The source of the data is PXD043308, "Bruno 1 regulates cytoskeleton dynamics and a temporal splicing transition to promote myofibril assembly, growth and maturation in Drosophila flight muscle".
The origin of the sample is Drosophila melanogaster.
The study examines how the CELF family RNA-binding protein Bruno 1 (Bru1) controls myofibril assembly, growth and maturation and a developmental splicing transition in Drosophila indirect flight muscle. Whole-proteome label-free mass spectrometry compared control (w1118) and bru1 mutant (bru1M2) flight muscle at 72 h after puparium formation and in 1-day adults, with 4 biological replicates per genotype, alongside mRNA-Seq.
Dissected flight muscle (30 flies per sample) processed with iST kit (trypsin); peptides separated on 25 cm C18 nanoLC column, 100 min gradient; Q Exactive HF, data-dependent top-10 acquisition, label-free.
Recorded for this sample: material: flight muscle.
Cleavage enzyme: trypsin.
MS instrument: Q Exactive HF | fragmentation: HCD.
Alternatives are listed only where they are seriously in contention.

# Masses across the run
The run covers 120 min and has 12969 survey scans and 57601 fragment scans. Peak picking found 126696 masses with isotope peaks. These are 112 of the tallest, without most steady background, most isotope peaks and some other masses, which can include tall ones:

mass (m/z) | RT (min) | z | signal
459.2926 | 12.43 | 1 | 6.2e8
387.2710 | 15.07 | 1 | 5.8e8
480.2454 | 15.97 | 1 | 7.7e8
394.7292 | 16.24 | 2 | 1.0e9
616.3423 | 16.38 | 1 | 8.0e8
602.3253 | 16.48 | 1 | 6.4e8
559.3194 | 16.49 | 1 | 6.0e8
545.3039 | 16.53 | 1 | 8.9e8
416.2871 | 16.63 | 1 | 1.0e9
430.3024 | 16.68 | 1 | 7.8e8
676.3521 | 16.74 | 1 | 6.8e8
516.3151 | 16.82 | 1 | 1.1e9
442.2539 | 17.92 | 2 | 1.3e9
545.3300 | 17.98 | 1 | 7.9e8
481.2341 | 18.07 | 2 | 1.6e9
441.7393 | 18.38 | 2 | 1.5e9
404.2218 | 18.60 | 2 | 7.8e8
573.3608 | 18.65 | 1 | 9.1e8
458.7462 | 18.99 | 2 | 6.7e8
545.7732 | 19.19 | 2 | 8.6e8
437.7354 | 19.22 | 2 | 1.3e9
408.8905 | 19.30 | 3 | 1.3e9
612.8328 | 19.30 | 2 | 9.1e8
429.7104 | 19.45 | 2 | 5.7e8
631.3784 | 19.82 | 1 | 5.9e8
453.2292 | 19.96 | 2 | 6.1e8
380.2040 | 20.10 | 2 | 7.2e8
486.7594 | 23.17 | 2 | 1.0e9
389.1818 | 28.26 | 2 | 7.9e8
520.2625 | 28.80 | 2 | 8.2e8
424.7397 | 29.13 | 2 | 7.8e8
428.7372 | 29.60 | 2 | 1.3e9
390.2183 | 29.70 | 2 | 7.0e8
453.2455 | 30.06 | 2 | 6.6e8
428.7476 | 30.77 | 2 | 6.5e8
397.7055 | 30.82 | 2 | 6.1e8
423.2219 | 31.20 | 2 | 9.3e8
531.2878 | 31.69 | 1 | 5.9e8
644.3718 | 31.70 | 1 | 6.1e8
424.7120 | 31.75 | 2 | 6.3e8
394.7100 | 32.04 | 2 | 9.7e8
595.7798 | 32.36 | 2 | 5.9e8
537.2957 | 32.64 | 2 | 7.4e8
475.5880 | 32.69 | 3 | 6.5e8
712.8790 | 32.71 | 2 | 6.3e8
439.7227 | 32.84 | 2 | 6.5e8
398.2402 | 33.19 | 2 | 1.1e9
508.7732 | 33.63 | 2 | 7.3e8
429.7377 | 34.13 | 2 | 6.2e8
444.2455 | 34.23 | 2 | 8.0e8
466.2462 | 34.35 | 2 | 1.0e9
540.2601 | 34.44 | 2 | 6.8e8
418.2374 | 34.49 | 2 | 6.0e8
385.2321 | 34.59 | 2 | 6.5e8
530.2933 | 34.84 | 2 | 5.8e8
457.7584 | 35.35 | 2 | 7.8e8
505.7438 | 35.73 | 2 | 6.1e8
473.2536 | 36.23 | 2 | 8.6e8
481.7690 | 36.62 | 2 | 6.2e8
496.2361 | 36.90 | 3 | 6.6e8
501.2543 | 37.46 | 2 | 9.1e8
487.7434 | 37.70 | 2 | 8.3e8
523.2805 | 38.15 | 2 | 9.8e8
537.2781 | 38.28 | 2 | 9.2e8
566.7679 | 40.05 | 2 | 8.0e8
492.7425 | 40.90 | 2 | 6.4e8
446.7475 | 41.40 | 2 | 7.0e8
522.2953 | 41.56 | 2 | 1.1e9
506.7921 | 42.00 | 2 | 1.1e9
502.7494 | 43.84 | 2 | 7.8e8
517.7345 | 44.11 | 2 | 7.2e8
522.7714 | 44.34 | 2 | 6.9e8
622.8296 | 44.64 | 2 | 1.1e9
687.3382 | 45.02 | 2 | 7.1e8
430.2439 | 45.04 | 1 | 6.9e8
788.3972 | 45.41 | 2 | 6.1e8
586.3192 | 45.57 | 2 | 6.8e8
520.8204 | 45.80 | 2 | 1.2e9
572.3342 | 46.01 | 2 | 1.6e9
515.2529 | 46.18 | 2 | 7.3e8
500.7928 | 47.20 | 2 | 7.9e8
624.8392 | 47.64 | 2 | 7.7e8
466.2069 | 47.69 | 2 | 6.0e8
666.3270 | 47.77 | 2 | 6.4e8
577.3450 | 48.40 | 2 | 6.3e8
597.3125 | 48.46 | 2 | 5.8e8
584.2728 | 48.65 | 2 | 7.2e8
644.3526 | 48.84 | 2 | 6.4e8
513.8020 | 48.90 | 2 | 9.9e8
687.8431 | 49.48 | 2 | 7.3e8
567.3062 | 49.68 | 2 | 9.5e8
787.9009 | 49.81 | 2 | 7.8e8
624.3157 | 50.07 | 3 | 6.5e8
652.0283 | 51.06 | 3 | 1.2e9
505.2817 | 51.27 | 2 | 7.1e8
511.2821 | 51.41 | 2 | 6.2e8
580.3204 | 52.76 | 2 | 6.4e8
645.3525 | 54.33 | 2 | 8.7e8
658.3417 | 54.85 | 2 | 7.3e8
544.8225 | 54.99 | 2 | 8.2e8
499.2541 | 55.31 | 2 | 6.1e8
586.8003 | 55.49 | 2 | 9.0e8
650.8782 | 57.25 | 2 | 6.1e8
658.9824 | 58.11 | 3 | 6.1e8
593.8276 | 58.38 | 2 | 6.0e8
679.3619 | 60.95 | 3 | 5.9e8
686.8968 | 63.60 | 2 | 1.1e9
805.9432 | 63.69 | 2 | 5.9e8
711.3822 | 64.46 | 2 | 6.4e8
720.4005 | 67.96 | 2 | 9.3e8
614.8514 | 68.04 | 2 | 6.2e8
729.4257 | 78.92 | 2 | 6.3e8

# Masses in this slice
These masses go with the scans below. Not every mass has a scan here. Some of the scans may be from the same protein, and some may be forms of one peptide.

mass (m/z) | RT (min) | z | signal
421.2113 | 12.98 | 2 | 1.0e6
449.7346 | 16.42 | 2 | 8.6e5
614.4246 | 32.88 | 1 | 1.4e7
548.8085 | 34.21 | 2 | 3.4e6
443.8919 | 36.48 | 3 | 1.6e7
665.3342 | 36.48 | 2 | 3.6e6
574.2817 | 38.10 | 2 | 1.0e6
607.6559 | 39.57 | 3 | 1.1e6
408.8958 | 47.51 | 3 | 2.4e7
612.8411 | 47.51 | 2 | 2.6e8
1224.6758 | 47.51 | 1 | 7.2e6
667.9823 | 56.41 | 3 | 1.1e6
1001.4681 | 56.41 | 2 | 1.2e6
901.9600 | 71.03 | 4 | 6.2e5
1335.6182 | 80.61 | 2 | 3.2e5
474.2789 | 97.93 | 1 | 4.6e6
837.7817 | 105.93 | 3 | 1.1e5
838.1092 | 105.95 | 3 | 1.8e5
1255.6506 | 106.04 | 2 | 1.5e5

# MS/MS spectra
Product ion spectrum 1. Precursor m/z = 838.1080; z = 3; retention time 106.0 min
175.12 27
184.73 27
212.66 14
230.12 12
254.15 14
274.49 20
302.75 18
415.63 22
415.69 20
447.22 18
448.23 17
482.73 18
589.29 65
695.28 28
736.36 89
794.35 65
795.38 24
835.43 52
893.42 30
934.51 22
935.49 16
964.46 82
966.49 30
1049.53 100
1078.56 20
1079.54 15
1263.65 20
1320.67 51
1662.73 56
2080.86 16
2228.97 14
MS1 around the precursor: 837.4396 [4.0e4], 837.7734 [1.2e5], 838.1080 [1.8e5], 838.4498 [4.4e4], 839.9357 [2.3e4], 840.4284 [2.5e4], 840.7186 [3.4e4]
Identified fragments: 175.12: y1; 589.29: y5; 736.36: y6; 795.38: b7; 835.43: y7; 934.51: y8; 1049.53: y9; 1078.56: b10; 1263.65: y11; 1320.67: y12
Possible sequences:
1) QHMLADVVAIIGTLDVVFGEIDR via the M+1 peak: 0.40
2) Q[Deamidated]HMLADVVAIIGTLDVVFGEIDR: 0.10
The 1 Da shift has two readings: isotope or deamidation.
From: Complex I-49kD (ND-49, Q9V4E0), if the peptide is right

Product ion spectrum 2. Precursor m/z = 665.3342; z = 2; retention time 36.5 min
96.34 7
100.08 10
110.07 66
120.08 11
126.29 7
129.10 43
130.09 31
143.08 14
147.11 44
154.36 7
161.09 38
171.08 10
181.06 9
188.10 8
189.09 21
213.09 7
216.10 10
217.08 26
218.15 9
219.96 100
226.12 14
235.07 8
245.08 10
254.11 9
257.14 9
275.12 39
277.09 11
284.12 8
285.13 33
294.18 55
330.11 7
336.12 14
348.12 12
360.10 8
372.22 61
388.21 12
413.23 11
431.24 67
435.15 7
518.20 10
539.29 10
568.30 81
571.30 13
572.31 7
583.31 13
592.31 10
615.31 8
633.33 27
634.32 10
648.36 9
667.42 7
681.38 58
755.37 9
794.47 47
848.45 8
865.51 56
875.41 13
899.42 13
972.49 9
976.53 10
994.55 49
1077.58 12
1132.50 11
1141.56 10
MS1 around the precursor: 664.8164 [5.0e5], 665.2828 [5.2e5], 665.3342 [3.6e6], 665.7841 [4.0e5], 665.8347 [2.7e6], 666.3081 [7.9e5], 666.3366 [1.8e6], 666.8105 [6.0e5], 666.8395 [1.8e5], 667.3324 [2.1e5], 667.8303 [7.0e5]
Identified fragments: 110.07: H immonium; 120.08: F immonium; 129.10: y1-H2O; 130.09: y1-NH3; 147.11: y1; 161.09: a2; 171.08: b2-H2O; 189.09: b2; 235.07: SM[Oxidation] internal; 257.14: HF-CO internal; 275.12: HH internal; 277.09: M[Oxidation]E internal; 285.13: HF internal; 294.18: y2; 330.11: M[Oxidation]EA-H2O internal; 336.12: b3; 348.12: M[Oxidation]EA internal; 388.21: IHH internal; 413.23: y3-H2O; 431.24: y3; 435.15: SM[Oxidation]EA internal; 518.20: b5-H2O; 568.30: y4; 571.30: y9²⁺; 633.33: prec-CH4SO²⁺; 681.38: y5; 794.47: y6; 865.51: y7; 899.42: b8; 972.49: b9-CH4SO; 976.53: y8-H2O; 994.55: y8; 1077.58: y9-CH4SO; 1141.56: y9
Possible sequences:
1) TSM[Oxidation]EALIHHFK: 0.99
From: Complex I-49kD (ND-49, Q9V4E0)

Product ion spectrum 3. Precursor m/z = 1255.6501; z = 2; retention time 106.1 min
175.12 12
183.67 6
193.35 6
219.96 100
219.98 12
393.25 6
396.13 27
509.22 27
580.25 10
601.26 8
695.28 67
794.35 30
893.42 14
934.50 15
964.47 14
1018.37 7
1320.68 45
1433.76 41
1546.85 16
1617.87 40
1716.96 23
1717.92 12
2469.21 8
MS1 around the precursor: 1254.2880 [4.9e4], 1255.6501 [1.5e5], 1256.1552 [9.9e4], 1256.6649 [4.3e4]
Identified fragments: 175.12: y1; 396.13: b3; 509.22: b4; 580.25: b5; 695.28: b6; 794.35: b7; 893.42: b8; 934.50: y8; 964.47: b9; 1320.68: y12; 1433.76: y13; 1546.85: y14; 1617.87: y15; 1716.96: y16
Possible sequences:
1) [Gln->pyro-Glu]-QHM[Oxidation]LADVVAIIGTLDVVFGEIDR: 0.99
From: Complex I-49kD (ND-49, Q9V4E0)

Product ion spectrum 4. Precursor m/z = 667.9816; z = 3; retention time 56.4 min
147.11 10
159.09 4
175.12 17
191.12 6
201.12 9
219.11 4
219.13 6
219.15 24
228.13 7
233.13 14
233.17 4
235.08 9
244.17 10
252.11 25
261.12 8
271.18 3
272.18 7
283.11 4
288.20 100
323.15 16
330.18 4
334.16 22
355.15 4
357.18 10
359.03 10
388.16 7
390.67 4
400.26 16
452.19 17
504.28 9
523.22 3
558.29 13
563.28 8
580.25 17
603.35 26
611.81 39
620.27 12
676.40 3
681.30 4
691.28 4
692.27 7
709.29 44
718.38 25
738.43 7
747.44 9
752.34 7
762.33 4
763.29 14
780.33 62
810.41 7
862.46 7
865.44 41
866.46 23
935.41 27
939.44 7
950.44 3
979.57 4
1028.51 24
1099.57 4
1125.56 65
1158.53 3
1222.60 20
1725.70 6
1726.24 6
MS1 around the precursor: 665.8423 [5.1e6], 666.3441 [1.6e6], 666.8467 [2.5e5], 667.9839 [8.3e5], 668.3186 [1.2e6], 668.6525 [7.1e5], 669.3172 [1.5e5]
Identified fragments: 175.12: y1; 201.12: VT internal; 233.13: PY-CO internal; 235.08: b2-NH3; 252.11: b2; 261.12: PY internal; 271.18: y2-NH3; 288.20: y2; 323.15: b3; 355.15: b6²⁺; 390.67: b7²⁺; 452.19: b4; 504.28: y4; 523.22: PYFD internal; 563.28: y9²⁺; 580.25: b5; 603.35: y5; 611.81: y10²⁺; 620.27: PPYFD internal; 691.28: b6-H2O; 709.29: b6; 718.38: y6; 752.34: a7; 762.33: b7-H2O; 763.29: b7-NH3; 780.33: b7; 865.44: y7; 1028.51: y8; 1125.56: y9; 1222.60: y10
Possible sequences:
1) NHAEQEAPPYFDVTDLR: 0.99
From: FI23916p1 (13506, Q9W259)

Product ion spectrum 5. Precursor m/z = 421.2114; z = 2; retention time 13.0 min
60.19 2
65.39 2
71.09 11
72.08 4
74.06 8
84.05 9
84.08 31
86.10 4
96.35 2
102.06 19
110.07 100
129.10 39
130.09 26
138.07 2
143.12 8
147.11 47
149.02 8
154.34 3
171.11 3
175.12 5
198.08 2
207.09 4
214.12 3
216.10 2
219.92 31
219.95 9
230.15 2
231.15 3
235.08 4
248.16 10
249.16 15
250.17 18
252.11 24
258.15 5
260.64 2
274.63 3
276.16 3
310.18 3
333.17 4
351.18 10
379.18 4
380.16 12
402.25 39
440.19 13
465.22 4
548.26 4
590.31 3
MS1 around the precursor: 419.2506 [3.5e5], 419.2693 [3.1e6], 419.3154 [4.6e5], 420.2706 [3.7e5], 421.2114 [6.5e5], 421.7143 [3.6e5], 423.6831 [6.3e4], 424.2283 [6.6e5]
Identified fragments: 72.08: V immonium; 74.06: T immonium; 84.05: E-H2O immonium; 84.08: K-NH3 immonium; 102.06: E immonium; 110.07: H immonium; 129.10: y1-H2O; 130.09: y1-NH3; 147.11: y1; 214.12: NV internal; 216.10: NT internal; 235.08: b2-NH3; 252.11: b2; 258.15: y2-H2O; 274.63: b5-H2O²⁺; 276.16: y2; 333.17: b3-H2O; 351.18: b3; 465.22: b4; 548.26: b5-H2O; 590.31: y5
Possible sequences:
1) HNVNTEK: 0.99
From: FI23916p1 (13506, Q9W259)

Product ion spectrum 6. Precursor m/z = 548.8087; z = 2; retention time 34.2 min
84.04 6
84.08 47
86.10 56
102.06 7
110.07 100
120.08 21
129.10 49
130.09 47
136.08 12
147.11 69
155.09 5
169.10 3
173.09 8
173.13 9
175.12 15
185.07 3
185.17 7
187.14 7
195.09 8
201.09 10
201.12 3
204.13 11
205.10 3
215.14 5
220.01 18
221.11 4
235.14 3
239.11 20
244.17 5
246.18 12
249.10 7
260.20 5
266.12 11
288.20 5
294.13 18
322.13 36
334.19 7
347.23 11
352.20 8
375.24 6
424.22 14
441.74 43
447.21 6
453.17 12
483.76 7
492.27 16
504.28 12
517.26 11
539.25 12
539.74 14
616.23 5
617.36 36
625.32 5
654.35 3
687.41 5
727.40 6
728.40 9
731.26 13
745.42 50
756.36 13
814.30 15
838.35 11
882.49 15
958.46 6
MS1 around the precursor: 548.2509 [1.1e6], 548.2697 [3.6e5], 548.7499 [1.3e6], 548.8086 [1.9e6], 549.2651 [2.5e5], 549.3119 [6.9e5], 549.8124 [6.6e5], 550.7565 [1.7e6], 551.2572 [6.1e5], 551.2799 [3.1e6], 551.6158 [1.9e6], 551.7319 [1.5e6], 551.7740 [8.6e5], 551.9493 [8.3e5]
Identified fragments: 84.04: E-H2O immonium; 86.10: L/I immonium; 102.06: E immonium; 110.07: H immonium; 175.12: y1; 187.14: a2; 215.14: b2; 334.19: b3-H2O; 352.20: b3; 375.24: y3; 441.74: y7²⁺; 483.76: y8-NH3²⁺; 492.27: y8²⁺; 504.28: y4; 617.36: y5; 727.40: y6-H2O; 728.40: y6-NH3; 745.42: y6; 882.49: y7
Possible sequences:
1) ITHQLELSR: 0.99
From: FI23916p1 (13506, Q9W259)

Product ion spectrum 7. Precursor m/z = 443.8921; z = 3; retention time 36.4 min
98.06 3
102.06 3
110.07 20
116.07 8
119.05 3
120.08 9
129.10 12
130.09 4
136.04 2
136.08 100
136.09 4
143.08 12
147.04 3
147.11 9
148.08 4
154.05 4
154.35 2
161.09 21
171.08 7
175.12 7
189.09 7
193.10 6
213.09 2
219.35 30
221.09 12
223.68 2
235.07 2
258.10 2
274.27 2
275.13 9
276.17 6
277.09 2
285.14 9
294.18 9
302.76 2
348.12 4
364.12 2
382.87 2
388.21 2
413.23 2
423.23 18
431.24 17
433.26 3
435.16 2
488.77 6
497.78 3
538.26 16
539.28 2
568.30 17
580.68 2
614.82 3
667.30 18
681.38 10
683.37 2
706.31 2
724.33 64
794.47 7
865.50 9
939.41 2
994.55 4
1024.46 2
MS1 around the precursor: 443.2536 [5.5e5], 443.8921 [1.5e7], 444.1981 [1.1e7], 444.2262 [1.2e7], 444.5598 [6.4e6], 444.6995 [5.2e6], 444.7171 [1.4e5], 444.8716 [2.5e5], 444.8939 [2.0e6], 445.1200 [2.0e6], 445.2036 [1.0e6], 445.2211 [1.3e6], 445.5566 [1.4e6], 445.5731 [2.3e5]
Same neutral mass as scan 2, at another charge and at about the same time. Shared peaks include scan 2's y1, y2, y3, y4, y5, y6, y7 and y8.
Identified fragments: 102.06: E immonium; 110.07: H immonium; 120.08: F immonium; 129.10: y1-H2O; 130.09: y1-NH3; 147.11: y1; 161.09: a2; 171.08: b2-H2O; 189.09: b2; 294.18: y2; 348.12: M[Oxidation]EA internal; 364.12: SM[Oxidation]E internal; 388.21: IHH internal; 431.24: y3; 433.26: y7²⁺; 435.16: SM[Oxidation]EA internal; 488.77: y8-H2O²⁺; 497.78: y8²⁺; 568.30: y4; 614.82: y10²⁺; 681.38: y5; 794.47: y6; 865.50: y7; 994.55: y8
Possible sequences:
1) TSM[Oxidation]EALIHHFK: 0.99
From: Complex I-49kD (ND-49, Q9V4E0)
Likely co-fragmented peptide: YGEDFTR, 2+, precursor 444.20. Ions: 175.12: y1; 221.09: b2; 276.17: y2; 423.23: y3; 538.26: y4; 667.30: y5; 724.33: y6

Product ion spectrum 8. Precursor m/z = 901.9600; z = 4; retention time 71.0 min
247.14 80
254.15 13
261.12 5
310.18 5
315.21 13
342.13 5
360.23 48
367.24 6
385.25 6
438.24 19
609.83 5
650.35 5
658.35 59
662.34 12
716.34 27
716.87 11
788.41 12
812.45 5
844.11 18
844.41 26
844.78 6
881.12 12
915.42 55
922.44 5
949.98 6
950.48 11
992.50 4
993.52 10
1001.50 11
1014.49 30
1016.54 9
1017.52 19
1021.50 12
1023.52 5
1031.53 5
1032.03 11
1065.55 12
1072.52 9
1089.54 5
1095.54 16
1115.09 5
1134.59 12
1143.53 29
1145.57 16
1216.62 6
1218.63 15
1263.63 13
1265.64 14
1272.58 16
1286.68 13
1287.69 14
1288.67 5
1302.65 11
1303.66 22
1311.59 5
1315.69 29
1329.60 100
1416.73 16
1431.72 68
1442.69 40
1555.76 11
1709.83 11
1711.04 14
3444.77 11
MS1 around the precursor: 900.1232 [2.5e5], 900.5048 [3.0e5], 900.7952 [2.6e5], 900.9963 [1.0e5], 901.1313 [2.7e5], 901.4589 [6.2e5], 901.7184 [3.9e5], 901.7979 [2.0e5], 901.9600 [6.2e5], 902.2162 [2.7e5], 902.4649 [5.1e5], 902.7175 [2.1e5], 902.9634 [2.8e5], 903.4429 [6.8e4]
Identified fragments: 315.21: y3; 438.24: y8-NH3²⁺; 609.83: y12²⁺; 658.35: y13²⁺; 950.48: b16²⁺; 993.52: y9; 1032.03: b17²⁺; 1145.57: b19²⁺; 1218.63: y12; 1315.69: y13
Possible sequences:
1) TSMEALIHHFK[Carboxymethyl]LFTQGYQVPPGATYTAIEAPK: 0.30
From: Complex I-49kD (ND-49, Q9V4E0), if the peptide is right

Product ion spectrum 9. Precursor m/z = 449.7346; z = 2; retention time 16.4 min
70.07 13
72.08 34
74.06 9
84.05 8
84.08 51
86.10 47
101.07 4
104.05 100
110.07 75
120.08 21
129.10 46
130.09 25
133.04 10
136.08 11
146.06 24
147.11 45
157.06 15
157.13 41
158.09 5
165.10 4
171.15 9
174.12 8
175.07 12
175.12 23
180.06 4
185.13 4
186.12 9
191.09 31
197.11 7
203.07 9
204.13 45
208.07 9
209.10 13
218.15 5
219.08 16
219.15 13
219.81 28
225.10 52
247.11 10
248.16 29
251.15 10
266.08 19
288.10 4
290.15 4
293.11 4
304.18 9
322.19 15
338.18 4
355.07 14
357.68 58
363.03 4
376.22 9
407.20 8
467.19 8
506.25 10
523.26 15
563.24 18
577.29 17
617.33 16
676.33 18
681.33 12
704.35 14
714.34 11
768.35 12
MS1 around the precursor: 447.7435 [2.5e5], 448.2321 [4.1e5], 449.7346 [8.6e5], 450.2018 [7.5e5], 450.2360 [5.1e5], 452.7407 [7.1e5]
Identified fragments: 74.06: T immonium; 84.05: E-H2O immonium; 84.08: K-NH3 immonium; 86.10: L/I immonium; 110.07: H immonium; 129.10: y1-H2O; 130.09: y1-NH3; 147.11: y1; 157.13: a2; 185.13: b2; 248.16: y2; 304.18: b3-H2O; 322.19: b3; 357.68: y6²⁺; 467.19: HAEE internal; 506.25: y4; 577.29: y5
Possible sequences:
1) ALHAEETK: 0.99
From: Endoplasmic reticulum lectin 1 (Dmel\CG6766, Q9VKC7)

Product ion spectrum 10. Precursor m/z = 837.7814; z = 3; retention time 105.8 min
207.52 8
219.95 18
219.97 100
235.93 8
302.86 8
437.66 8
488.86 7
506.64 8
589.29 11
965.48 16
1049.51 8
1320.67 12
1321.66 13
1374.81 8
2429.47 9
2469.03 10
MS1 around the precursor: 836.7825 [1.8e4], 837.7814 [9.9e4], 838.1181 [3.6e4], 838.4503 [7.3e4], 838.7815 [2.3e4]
Identified fragments: 589.29: y5; 965.48: b9; 1049.51: y9; 1320.67: y12
Possible sequences:
1) QHMLADVVAIIGTLDVVFGEIDR: 0.60
From: Complex I-49kD (ND-49, Q9V4E0), if the peptide is right

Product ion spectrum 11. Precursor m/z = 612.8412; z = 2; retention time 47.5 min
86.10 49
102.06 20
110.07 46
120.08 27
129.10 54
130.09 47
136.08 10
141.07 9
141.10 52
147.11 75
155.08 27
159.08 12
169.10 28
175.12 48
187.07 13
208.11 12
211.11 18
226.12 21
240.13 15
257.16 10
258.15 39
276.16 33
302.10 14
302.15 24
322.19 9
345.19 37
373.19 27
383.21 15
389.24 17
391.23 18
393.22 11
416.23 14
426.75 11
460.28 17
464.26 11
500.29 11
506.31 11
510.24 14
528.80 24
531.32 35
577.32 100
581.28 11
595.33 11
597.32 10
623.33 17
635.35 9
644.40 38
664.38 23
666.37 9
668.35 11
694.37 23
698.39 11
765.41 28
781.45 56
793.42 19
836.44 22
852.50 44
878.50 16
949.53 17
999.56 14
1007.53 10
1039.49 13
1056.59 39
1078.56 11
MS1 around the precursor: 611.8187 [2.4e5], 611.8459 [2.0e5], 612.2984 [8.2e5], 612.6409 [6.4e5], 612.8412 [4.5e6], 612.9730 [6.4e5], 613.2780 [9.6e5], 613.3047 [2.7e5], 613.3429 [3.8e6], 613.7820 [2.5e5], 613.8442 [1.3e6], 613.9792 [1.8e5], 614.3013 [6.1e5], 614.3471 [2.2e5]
Identified fragments: 86.10: L/I immonium; 102.06: E immonium; 110.07: H immonium; 120.08: F immonium; 129.10: y1-H2O; 130.09: y1-NH3; 141.10: a2; 147.11: y1; 155.08: PG internal; 169.10: b2; 208.11: b3-H2O; 226.12: b3; 258.15: y2-H2O; 276.16: y2; 302.15: PGF internal; 322.19: AHL internal; 345.19: a4; 373.19: b4; 383.21: b8²⁺; 389.24: y3; 391.23: y7²⁺; 393.22: AHLA internal; 426.75: y8²⁺; 460.28: y4; 500.29: y9²⁺; 510.24: PGFAH internal; 528.80: y10²⁺; 531.32: y5; 577.32: y11²⁺; 581.28: b6; 623.33: PGFAHL internal; 644.40: y6; 694.37: b7; 765.41: b8; 781.45: y7; 836.44: b9; 852.50: y8; 949.53: b10; 999.56: y9; 1056.59: y10; 1078.56: b11
Possible sequences:
1) APGFAHLAALEK: 0.99
From: Complex I-49kD (ND-49, Q9V4E0)

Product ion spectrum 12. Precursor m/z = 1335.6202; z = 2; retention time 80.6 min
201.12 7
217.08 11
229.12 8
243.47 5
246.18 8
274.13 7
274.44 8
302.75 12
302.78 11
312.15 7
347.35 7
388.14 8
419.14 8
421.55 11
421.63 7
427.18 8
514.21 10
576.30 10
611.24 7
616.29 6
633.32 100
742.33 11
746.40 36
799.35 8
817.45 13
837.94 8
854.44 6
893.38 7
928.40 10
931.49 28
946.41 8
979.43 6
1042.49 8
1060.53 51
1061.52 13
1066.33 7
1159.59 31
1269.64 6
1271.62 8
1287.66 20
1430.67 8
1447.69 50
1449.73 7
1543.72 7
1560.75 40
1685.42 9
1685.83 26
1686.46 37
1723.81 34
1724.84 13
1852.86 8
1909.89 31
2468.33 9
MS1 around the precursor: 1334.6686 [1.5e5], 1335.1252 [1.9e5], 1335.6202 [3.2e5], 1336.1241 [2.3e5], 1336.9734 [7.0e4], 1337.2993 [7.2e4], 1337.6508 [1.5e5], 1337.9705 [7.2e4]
Identified fragments: 201.12: a2; 217.08: TD internal; 229.12: b2; 246.18: y2; 312.15: b3-H2O; 388.14: GSNE internal; 419.14: TDSD internal; 427.18: b4-H2O; 514.21: b5-H2O; 576.30: y5; 616.29: y6-NH3; 633.32: y6; 742.33: b7-H2O; 746.40: y7; 799.35: b8-H2O; 817.45: y8; 928.40: b9-H2O; 931.49: y9; 946.41: b9; 1060.53: y10; 1159.59: y11; 1269.64: y12-H2O; 1287.66: y12; 1430.67: y13-NH3; 1447.69: y13; 1543.72: y14-NH3; 1560.75: y14; 1723.81: y15; 1852.86: y16; 1909.89: y17
Possible sequences:
1) EVTDSDLGEYLC[Carbamidomethyl]QVENAIGSNEVK via the M+1 peak: 0.99
From: FI23916p1 (13506, Q9W259)

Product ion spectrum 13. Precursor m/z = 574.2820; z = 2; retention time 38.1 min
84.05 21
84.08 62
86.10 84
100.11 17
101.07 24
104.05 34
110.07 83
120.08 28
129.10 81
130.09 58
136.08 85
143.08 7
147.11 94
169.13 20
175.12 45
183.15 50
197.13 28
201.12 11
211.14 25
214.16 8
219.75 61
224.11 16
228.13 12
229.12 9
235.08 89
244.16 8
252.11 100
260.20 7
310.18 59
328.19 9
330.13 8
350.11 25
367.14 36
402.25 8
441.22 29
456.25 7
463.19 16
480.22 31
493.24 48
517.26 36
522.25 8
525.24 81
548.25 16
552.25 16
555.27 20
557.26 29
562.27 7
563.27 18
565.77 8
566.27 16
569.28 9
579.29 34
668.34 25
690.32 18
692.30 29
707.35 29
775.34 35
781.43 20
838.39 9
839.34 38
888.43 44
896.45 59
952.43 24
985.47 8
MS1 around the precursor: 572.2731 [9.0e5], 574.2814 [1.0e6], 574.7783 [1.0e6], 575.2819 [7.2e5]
Identified fragments: 84.05: Q-NH3 immonium; 84.08: K-NH3 immonium; 86.10: L/I immonium; 101.07: Q immonium; 104.05: M immonium; 110.07: H immonium; 129.10: y1-H2O; 130.09: y1-NH3; 136.08: Y immonium; 147.11: y1; 201.12: DL-CO internal; 224.11: a2; 228.13: VQ internal; 229.12: DL internal; 235.08: b2-NH3; 252.11: b2; 310.18: y2; 328.19: DLV internal; 350.11: b3-NH3; 367.14: b3; 441.22: y3; 456.25: DLVQ internal; 463.19: b4-NH3; 480.22: b4; 517.26: y8²⁺; 552.25: y4-NH3; 562.27: b5-NH3; 565.77: prec-NH3²⁺; 569.28: y4; 579.29: b5; 668.34: y5; 690.32: b6-NH3; 707.35: b6; 781.43: y6; 838.39: b7; 896.45: y7
Possible sequences:
1) NHDLVQMYK: 0.99
From: GH09802p (MESK2, Q9GU50)

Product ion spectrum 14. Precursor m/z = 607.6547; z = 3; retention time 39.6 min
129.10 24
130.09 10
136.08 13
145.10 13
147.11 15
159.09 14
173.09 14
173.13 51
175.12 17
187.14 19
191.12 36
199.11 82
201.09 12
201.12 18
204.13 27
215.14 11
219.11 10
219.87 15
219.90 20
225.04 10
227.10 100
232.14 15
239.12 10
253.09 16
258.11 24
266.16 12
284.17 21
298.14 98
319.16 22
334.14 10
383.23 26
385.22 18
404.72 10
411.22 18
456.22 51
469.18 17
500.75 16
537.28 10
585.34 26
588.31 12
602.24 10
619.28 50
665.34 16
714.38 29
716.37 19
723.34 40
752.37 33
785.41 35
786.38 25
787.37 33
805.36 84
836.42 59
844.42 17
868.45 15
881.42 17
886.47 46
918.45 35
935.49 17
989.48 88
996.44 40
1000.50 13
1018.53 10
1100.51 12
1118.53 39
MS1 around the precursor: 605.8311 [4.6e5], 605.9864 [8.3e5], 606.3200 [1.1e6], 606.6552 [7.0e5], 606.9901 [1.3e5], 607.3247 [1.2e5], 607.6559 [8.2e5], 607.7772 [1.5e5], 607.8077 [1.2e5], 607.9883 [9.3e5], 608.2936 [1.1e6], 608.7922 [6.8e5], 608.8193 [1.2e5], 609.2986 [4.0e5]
Identified fragments: 129.10: y1-H2O; 130.09: y1-NH3; 147.11: y1; 173.13: a2; 201.12: b2; 266.16: y2-H2O; 284.17: y2; 385.22: y3; 537.28: b5; 585.34: y5; 714.38: y6; 723.34: b7; 785.41: y7; 836.42: b8; 868.45: y8-H2O; 886.47: y8; 935.49: b9; 1018.53: b10-H2O
Possible sequences:
1) SIQAHGELVTAETVTHK: 0.99
From: Phenylalanine--tRNA ligase alpha subunit (alpha-PheRS, Q9W3J5)

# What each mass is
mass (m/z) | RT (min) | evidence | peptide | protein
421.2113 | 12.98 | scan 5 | HNVNTEK | FI23916p1 (Q9W259)
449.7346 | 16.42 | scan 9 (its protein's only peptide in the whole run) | ALHAEETK | Endoplasmic reticulum lectin 1 (Q9VKC7) (rests on one peptide)
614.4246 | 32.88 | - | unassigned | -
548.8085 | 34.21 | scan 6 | ITHQLELSR | FI23916p1 (Q9W259)
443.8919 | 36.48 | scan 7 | TSM[Oxidation]EALIHHFK | ND-49
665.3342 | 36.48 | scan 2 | TSM[Oxidation]EALIHHFK | ND-49
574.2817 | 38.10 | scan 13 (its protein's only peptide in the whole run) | NHDLVQMYK | MESK2 (rests on one peptide)
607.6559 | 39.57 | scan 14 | SIQAHGELVTAETVTHK | alpha-PheRS
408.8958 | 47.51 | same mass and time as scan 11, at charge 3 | APGFAHLAALEK | ND-49
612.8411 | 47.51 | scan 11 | APGFAHLAALEK | ND-49
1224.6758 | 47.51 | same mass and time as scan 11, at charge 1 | APGFAHLAALEK | ND-49
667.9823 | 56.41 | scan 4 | NHAEQEAPPYFDVTDLR | FI23916p1 (Q9W259)
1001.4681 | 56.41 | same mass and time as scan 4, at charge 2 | NHAEQEAPPYFDVTDLR | FI23916p1 (Q9W259)
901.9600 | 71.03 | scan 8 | TSMEALIHHFK[Carboxymethyl]LFTQGYQVPPGATYTAIEAPK (only a guess) | ND-49, if the peptide is right
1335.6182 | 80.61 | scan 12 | EVTDSDLGEYLC[Carbamidomethyl]QVENAIGSNEVK via the M+1 peak | FI23916p1 (Q9W259)
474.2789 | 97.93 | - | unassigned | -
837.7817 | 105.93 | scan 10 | QHMLADVVAIIGTLDVVFGEIDR (uncertain) | ND-49, if the peptide is right
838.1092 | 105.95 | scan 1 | QHMLADVVAIIGTLDVVFGEIDR via the M+1 peak (only a guess) | ND-49, if the peptide is right
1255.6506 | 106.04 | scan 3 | [Gln->pyro-Glu]-QHM[Oxidation]LADVVAIIGTLDVVFGEIDR | ND-49

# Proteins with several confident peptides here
- Scans 2, 3, 7 and 11: 3 peptides of Complex I-49kD (ND-49, Q9V4E0). These scans cover residues 378-388, 431-442 and 446-468 of its 468 residues. Scans 1, 8 and 10 may belong here too.
- Scans 4, 5, 6 and 12: 4 peptides of FI23916p1 (13506, Q9W259). These scans cover residues 62-78, 265-271, 323-346 and 415-423 of its 503 residues.